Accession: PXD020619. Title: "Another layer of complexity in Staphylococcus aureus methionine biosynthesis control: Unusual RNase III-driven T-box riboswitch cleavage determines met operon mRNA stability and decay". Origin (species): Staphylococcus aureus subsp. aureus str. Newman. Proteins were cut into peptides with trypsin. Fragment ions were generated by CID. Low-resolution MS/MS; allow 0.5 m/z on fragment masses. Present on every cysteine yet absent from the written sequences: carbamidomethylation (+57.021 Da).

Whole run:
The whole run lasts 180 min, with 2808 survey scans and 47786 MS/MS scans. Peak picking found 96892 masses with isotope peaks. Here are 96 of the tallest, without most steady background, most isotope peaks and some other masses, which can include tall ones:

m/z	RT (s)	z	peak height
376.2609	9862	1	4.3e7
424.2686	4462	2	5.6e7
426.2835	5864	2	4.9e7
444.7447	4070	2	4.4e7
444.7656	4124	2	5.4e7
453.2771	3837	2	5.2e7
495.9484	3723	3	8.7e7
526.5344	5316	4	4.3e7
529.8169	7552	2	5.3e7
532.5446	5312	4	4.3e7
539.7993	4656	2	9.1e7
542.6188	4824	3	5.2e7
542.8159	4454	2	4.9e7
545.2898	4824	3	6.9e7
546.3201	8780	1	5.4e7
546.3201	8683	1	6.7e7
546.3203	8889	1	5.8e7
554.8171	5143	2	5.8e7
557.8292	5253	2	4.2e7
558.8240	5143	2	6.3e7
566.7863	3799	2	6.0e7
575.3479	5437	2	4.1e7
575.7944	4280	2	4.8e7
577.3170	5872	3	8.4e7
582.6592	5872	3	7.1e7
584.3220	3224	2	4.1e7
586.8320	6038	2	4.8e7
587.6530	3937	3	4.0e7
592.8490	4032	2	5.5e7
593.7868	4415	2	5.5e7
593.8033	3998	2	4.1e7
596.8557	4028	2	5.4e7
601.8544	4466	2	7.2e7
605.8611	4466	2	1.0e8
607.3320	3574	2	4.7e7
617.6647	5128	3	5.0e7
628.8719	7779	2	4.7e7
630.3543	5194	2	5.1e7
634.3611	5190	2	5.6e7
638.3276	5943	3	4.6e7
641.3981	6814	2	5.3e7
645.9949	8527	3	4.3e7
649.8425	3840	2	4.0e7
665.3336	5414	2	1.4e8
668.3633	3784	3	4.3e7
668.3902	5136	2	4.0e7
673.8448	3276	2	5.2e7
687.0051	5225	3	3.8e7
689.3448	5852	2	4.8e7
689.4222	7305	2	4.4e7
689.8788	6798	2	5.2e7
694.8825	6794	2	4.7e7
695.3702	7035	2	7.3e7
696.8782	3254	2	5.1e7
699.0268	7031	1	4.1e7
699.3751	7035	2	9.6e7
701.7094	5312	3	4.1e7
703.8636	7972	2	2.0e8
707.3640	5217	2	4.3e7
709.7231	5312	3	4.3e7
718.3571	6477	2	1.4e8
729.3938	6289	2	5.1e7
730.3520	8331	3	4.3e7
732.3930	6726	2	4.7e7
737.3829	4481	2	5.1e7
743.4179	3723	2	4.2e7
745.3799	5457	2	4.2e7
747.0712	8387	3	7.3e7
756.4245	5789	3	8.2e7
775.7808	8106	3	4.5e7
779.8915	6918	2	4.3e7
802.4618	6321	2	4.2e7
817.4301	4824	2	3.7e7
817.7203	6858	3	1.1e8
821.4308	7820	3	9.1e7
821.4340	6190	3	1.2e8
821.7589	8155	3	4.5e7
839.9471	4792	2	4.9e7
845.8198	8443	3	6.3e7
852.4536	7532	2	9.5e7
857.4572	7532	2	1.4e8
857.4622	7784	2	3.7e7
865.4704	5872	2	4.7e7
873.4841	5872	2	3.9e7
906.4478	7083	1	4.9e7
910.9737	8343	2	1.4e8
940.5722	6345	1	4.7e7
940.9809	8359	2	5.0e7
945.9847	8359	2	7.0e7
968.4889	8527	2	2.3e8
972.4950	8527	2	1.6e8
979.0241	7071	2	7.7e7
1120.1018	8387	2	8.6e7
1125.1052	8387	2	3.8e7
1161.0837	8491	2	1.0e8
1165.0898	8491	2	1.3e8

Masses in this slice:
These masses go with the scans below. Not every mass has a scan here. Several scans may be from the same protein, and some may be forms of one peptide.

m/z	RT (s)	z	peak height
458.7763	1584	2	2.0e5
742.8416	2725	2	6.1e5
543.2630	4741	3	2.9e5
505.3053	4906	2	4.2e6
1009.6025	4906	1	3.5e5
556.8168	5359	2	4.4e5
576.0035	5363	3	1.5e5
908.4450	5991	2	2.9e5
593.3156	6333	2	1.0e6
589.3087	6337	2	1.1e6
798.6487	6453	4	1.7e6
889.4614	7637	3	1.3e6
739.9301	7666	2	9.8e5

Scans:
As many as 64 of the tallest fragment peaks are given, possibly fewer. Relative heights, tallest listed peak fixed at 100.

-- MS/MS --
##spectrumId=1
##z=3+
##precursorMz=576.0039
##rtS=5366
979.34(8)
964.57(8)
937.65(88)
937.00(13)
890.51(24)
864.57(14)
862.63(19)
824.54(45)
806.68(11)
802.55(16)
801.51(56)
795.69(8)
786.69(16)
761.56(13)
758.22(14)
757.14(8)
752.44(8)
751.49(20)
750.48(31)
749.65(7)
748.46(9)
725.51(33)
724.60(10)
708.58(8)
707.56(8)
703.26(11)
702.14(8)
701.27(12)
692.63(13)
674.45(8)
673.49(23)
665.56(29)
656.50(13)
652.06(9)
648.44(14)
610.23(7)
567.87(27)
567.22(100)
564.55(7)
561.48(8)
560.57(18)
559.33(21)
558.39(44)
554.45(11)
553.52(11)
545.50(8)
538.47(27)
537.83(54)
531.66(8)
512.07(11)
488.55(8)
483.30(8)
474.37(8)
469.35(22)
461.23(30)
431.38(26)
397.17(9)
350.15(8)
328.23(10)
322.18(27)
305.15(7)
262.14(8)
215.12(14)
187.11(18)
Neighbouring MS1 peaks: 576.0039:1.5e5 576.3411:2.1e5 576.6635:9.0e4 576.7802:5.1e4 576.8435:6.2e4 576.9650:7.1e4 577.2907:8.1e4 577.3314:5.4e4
Best match: DGR[+10.0083]LEGLITIK[+8.0142]DIEK[+8.0142] (0.99)
From: Inosine-5'-monophosphate dehydrogenase (guaB, P65169)
Assigned peaks: b3-NH3 at 322.18; y3 at 397.17; b9-H2O 2+ at 474.37; b9 2+ at 483.30; y8 2+ at 488.55; y14 3+ at 537.83; y10-H2O 2+ at 564.55; a6 at 610.23; y5 at 648.44; b12-H2O 2+ at 656.50; b12 2+ at 665.56; y6 at 761.56; b14 2+ at 786.69; y7 at 862.63; b8 at 864.57

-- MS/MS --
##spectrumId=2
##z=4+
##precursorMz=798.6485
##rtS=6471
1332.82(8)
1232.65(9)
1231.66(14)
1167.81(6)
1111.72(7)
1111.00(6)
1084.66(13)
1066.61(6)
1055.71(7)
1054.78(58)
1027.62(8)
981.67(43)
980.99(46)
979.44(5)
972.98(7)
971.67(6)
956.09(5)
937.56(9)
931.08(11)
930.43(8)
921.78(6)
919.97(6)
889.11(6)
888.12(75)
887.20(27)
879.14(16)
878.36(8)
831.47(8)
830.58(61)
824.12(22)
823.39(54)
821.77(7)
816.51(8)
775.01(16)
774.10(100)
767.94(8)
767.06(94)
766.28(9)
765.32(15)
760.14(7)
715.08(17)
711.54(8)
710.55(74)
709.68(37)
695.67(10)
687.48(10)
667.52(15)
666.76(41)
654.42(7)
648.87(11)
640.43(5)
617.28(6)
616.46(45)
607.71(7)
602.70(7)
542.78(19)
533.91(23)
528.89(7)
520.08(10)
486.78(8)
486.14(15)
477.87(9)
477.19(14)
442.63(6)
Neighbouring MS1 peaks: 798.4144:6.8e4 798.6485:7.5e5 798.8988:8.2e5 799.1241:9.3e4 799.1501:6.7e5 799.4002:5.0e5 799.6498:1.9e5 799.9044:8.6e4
Best match: GYK[+8.0142]TLACENNHTFDIAK[+8.0142]EGYSNLISGHK[+8.0142] (0.55)
From: 23S rRNA methyltransferase A (D0Y80_o00005, A0A499S9Y6), if the peptide is right
Assigned peaks: b11 2+ at 648.87; y14 2+ at 767.06; b14 2+ at 830.58; b15 2+ at 887.20; b17-H2O 2+ at 981.67; b9-H2O at 1027.62; b18 2+ at 1054.78; y10-NH3 at 1066.61

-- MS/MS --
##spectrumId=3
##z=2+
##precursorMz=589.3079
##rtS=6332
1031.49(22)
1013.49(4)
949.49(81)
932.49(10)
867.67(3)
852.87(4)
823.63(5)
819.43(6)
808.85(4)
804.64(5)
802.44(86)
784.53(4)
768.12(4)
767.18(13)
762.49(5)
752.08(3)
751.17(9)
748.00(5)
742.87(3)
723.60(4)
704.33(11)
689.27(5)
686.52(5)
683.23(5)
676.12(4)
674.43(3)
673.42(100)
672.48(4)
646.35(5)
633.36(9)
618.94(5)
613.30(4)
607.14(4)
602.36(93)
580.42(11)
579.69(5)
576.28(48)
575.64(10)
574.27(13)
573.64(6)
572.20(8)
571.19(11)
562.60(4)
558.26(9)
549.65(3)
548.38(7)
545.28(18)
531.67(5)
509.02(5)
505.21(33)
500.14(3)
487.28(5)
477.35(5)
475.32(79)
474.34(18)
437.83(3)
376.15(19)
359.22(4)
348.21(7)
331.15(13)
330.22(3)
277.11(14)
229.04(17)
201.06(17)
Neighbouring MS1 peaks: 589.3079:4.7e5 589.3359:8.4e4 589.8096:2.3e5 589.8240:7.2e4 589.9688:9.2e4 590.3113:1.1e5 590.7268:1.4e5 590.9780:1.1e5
Best match: DLFEAGADIVK (0.99)
From: Inosine-5'-monophosphate dehydrogenase (guaB, P65169)
Assigned peaks: a2 at 201.06; b2 at 229.04; a3 at 348.21; y3 at 359.22; b3 at 376.15; y4 at 474.34; y9 2+ at 475.32; b4-H2O at 487.28; b4 at 505.21; y5 at 545.28; b5-H2O at 558.26; b5 at 576.28; p-H2O 2+ at 580.42; y6 at 602.36; b6 at 633.36; y7 at 673.42; y7 13C at 674.43; b7 at 704.33; y8 at 802.44; b8 at 819.43; b9 at 932.49; y9 at 949.49; b10-H2O at 1013.49; b10 at 1031.49

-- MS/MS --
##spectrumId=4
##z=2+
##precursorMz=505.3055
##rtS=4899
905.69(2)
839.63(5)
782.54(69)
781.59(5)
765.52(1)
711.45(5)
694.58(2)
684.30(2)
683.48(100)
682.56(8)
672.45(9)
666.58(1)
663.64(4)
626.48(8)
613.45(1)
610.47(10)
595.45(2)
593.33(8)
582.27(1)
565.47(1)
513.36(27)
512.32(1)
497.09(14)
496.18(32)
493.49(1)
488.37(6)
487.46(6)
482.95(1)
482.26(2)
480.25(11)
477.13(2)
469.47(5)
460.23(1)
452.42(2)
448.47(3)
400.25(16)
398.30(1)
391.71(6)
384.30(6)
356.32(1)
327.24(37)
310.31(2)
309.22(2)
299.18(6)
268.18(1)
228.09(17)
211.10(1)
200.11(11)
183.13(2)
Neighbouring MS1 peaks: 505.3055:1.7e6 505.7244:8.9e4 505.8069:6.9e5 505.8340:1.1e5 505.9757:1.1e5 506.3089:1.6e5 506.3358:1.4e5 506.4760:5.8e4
Best match: NLVGILTNR[+10.0083] (0.99)
From: Inosine-5'-monophosphate dehydrogenase (guaB, P65169)
Assigned peaks: a2 at 200.11; b2 at 228.09; y2 at 299.18; b3-NH3 at 310.31; b3 at 327.24; b4 at 384.30; y7 2+ at 391.71; y3 at 400.25; y8 2+ at 448.47; b5-NH3 at 480.25; p-H2O 2+ at 496.18; y4 at 513.36; b6-NH3 at 593.33; b6 at 610.47; y5 at 626.48; y6 at 683.48; y6 13C at 684.30; b7-NH3 at 694.58; b7 at 711.45; y7 at 782.54

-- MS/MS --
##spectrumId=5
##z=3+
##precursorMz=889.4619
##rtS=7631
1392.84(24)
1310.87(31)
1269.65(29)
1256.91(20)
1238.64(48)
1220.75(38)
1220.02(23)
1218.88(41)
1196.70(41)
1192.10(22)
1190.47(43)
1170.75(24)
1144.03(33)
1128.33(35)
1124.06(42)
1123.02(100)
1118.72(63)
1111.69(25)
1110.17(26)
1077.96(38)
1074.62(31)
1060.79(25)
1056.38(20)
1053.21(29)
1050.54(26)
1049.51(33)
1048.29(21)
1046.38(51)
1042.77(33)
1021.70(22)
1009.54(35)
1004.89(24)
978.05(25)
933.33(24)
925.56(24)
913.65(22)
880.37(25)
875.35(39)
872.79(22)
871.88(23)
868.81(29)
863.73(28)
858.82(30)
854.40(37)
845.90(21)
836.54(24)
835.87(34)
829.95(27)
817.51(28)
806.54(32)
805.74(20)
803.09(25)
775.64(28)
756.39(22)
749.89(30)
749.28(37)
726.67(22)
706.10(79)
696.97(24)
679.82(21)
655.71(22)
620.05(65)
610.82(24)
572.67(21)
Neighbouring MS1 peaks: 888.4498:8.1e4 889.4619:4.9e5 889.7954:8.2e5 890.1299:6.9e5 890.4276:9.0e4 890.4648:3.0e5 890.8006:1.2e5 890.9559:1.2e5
Best match: IVDVMTQENLITAPVNTTLEEAEK[+8.0142] (0.50)
From: Inosine-5'-monophosphate dehydrogenase (guaB, P65169), if the peptide is right
Assigned peaks: y12 2+ at 655.71; b12 2+ at 679.82; y13 2+ at 706.10; y6 at 726.67; y18 2+ at 1004.89; y9 at 1042.77; y11 at 1238.64; b11 or b23 2+ at 1256.91

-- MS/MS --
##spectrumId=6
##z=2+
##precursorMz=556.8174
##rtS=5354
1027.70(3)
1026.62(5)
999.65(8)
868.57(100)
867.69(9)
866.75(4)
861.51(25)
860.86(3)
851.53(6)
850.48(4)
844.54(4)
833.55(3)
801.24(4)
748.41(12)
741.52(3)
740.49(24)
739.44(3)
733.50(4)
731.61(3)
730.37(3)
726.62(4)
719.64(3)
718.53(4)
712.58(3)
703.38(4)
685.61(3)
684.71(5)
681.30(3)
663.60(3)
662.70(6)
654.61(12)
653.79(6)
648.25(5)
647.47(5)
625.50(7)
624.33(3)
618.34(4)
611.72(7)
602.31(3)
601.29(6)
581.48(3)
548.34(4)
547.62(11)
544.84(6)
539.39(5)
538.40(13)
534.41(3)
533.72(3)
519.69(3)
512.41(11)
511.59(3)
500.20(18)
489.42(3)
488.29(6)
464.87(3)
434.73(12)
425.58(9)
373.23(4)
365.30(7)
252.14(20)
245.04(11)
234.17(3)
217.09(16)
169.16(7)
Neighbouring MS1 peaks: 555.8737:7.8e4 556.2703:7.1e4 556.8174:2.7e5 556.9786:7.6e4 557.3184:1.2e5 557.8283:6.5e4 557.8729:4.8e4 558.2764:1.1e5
Best match: IMQDIFIPK[+8.0142] (0.99)
From: Ribonuclease R (rnr, A0A0H3KBL1)
Assigned peaks: a2 at 217.09; b2 at 245.04; y2 at 252.14; y3 at 365.30; b3 at 373.23; y7 2+ at 434.73; b4 at 488.29; b4 13C at 489.42; y8 2+ at 500.20; y4 at 512.41; p-H2O 2+ at 547.62; b5 at 601.29; y5 at 625.50; b6-H2O at 730.37; y6 at 740.49; y6 13C at 741.52; b6 at 748.41; a7 at 833.55; b7-NH3 at 844.54; y7-H2O at 850.48; y7-NH3 at 851.53; b7 at 861.51; y7 at 868.57; y8 at 999.65

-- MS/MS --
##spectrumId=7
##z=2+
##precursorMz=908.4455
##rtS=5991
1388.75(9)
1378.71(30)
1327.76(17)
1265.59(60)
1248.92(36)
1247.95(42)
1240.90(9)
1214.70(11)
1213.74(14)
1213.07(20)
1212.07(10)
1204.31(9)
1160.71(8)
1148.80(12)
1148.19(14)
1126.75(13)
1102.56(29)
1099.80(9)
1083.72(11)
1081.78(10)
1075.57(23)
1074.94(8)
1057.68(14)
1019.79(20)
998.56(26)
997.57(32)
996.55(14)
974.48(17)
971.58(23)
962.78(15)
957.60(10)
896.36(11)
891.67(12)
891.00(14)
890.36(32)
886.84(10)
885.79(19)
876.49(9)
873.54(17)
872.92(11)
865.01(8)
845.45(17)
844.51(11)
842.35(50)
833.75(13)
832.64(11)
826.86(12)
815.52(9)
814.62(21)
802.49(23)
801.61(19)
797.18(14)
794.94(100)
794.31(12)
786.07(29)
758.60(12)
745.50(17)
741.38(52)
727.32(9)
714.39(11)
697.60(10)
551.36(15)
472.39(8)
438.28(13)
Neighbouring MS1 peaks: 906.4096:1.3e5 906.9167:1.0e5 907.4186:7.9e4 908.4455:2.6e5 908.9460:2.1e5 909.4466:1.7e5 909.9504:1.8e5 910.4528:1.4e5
Best match: INPIIYMETPTEDR[+10.0083]N (0.99)
From: Uncharacterized protein (NWMN_0024, A0A0H3K660)
Assigned peaks: b4 at 438.28; b5 at 551.36; b6 at 714.39; y6 at 741.38; y13 2+ at 794.94; y7 at 842.35; b7 at 845.45; b8-NH3 at 957.60; y8 at 971.58; b8 at 974.48; b9 at 1075.57; y9 at 1102.56; y10 at 1265.59; y11 at 1378.71

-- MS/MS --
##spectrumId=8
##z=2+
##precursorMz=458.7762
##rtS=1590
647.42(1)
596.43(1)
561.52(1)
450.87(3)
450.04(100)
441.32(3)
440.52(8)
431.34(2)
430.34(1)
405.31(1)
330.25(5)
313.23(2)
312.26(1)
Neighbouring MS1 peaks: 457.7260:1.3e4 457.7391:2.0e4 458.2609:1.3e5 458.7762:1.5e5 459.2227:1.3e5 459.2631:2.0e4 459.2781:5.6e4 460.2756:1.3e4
Best match: unassigned

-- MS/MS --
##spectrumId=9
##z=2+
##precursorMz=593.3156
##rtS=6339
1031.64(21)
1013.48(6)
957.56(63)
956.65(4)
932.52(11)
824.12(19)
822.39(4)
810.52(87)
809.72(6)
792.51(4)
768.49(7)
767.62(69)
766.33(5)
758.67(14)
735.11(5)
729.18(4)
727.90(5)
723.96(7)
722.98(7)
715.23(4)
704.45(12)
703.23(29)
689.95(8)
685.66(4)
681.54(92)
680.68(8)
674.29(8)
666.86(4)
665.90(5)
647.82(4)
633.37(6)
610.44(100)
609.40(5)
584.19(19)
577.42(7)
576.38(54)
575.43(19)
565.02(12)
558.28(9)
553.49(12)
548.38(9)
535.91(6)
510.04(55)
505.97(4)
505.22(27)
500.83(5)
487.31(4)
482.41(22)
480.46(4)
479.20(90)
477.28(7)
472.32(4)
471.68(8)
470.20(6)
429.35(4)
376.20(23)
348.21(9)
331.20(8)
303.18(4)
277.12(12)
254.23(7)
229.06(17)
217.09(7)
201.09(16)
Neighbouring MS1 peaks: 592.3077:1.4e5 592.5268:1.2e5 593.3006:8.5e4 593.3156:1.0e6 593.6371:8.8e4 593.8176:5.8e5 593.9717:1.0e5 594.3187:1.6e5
Compared with scan 3, the neutral mass is about 8.02 Da heavier. Recurring here: scan 3's b2, b3, b4, b5, b6, b7, b9 and b10. Moved by the same mass: scan 3's y4 to 482.41, y5 to 553.49, y6 to 610.44, y7 to 681.54, y8 to 810.52.
Best match: DLFEAGADIVK[+8.0142] (0.99)
From: Inosine-5'-monophosphate dehydrogenase (guaB, P65169)
Assigned peaks: a2 at 201.09; b2 at 229.06; y2 at 254.23; a3 at 348.21; b3 at 376.20; a4 at 477.28; y9 2+ at 479.20; y4 at 482.41; b4-H2O at 487.31; b4 at 505.22; y10 2+ at 535.91; a5 at 548.38; y5 at 553.49; b5-H2O at 558.28; b5 at 576.38; b5 13C at 577.42; p-H2O 2+ at 584.19; y6 at 610.44; b6 at 633.37; y7 at 681.54; b7 at 704.45; y8-H2O at 792.51; y8 at 810.52; b9 at 932.52; y9 at 957.56; b10-H2O at 1013.48; b10 at 1031.64

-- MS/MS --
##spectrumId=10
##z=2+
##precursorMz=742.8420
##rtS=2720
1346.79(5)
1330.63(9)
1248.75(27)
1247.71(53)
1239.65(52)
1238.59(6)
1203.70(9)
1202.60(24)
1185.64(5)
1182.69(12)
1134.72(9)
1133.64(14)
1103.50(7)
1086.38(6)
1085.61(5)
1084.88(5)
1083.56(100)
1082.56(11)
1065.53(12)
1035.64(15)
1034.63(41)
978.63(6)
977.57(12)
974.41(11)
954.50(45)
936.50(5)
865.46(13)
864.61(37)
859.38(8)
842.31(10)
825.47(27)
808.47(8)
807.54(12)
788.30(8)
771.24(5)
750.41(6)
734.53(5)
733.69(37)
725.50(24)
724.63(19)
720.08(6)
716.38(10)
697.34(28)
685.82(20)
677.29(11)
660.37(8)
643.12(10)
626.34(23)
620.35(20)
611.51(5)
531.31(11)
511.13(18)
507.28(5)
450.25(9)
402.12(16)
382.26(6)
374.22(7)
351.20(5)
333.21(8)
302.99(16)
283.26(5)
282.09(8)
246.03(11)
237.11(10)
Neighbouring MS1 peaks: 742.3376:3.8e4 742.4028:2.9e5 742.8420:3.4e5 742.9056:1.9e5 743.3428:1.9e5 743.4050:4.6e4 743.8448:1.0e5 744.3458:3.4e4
Best match: NMGVEEQADEVQK[+8.0142] (0.99)
From: Inosine-5'-monophosphate dehydrogenase (guaB, P65169)
Assigned peaks: b2 at 246.03; b3 at 302.99; a4 at 374.22; y3 at 382.26; b4 at 402.12; b5 at 531.31; y11-H2O 2+ at 611.51; y11 2+ at 620.35; y5 at 626.34; b6 at 660.37; y12 2+ at 685.82; y6 at 697.34; p-H2O 2+ at 733.69; b7-NH3 at 771.24; b7 at 788.30; y7 at 825.47; b8-NH3 at 842.31; b8 at 859.38; y8-H2O at 936.50; y8 at 954.50; b9 at 974.41; y9-H2O at 1065.53; y9 at 1083.56; b10-NH3 at 1086.38; b10 at 1103.50; y10 at 1182.69; b11-NH3 at 1185.64; b11 at 1202.60; b11 13C at 1203.70; y11 at 1239.65; b12 at 1330.63

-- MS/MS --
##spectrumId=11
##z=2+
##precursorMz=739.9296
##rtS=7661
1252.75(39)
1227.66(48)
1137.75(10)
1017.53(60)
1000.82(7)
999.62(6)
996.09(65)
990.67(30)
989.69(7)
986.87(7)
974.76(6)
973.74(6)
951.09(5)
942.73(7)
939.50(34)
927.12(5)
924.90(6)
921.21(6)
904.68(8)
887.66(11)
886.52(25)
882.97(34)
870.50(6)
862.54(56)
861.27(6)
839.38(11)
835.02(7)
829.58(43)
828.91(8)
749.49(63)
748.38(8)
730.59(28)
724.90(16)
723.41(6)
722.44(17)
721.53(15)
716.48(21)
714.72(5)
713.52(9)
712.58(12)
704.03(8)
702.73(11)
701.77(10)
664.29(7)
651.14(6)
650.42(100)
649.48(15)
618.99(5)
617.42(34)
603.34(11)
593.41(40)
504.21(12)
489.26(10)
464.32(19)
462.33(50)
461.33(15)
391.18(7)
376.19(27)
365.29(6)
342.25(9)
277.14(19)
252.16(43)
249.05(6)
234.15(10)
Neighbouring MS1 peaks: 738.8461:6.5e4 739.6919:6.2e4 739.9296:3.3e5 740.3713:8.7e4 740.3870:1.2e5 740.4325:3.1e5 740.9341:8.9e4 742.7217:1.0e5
Best match: LIDFQIVGMPLPK[+8.0142] (0.99)
From: Ribonuclease R (rnr, A0A0H3KBL1)
Assigned peaks: y2-H2O at 234.15; y2 at 252.16; b3 at 342.25; y3 at 365.29; a4 at 461.33; y4 at 462.33; b4 at 489.26; y5 at 593.41; b5 at 617.42; y6 at 650.42; b6 at 730.59; y7 at 749.49; b7 at 829.58; y8 at 862.54; b8 at 886.52; b8 13C at 887.66; y9-NH3 at 973.74; y9 at 990.67; b9-H2O at 999.62; b9 at 1017.53; y10 at 1137.75; b11 at 1227.66; y11 at 1252.75

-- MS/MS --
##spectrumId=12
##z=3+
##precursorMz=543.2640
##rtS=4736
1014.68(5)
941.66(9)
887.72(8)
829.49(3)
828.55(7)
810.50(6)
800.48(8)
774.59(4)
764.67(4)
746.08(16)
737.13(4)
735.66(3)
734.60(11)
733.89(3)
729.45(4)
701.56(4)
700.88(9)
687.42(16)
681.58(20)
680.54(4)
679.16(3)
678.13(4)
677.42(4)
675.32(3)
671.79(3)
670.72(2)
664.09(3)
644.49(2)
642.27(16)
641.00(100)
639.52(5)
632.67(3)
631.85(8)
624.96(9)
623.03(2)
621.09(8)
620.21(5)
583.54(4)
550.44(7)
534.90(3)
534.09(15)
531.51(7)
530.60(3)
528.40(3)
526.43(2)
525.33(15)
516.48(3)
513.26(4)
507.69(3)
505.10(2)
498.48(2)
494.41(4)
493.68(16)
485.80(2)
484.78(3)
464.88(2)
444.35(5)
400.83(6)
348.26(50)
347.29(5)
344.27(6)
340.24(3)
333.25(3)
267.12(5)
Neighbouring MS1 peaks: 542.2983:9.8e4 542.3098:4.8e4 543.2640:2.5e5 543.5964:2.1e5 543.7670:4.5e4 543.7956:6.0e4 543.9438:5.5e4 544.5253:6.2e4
Best match: HEIFDSVIHSDYR[+10.0083] (0.99)
From: Ribonuclease R (rnr, A0A0H3KBL1)
Assigned peaks: b2 at 267.12; y2 at 348.26; y6 2+ at 400.83; y8 2+ at 493.68; y4 at 550.44; y10 2+ at 624.96; b11 2+ at 641.00; b5 at 642.27; y11 2+ at 681.58; y5 at 687.42; b6 at 729.45; y12 2+ at 746.08; y6 at 800.48; b7 at 828.55; b7 13C at 829.49; b8 at 941.66

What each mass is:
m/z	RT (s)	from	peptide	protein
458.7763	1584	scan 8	unknown	-
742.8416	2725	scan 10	NMGVEEQADEVQK[+8.0142]	guaB
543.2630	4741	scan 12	HEIFDSVIHSDYR[+10.0083]	rnr
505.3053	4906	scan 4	NLVGILTNR[+10.0083]	guaB
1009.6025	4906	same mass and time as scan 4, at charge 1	NLVGILTNR[+10.0083]	guaB
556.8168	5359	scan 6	IMQDIFIPK[+8.0142]	rnr
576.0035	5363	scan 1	DGR[+10.0083]LEGLITIK[+8.0142]DIEK[+8.0142]	guaB
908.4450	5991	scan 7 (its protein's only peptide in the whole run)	INPIIYMETPTEDR[+10.0083]N	Uncharacterized protein (A0A0H3K660) (rests on one peptide)
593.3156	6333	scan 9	DLFEAGADIVK[+8.0142]	guaB
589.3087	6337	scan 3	DLFEAGADIVK	guaB
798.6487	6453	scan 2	GYK[+8.0142]TLACENNHTFDIAK[+8.0142]EGYSNLISGHK[+8.0142] (uncertain)	23S rRNA methyltransferase A (A0A499S9Y6), if the peptide is right
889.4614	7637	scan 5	IVDVMTQENLITAPVNTTLEEAEK[+8.0142] (uncertain)	guaB, if the peptide is right
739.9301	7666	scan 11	LIDFQIVGMPLPK[+8.0142]	rnr

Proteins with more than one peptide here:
- Scans 1, 3, 4, 9 and 10: 4 peptides of Inosine-5'-monophosphate dehydrogenase (guaB, P65169). These scans cover residues 75-87, 133-141, 191-205 and 288-298 of its 488 residues. Scan 5 may belong here too.
- Scans 6, 11 and 12: 3 peptides of Ribonuclease R (rnr, A0A0H3KBL1). These scans cover residues 163-171, 359-371 and 705-717 of its 790 residues.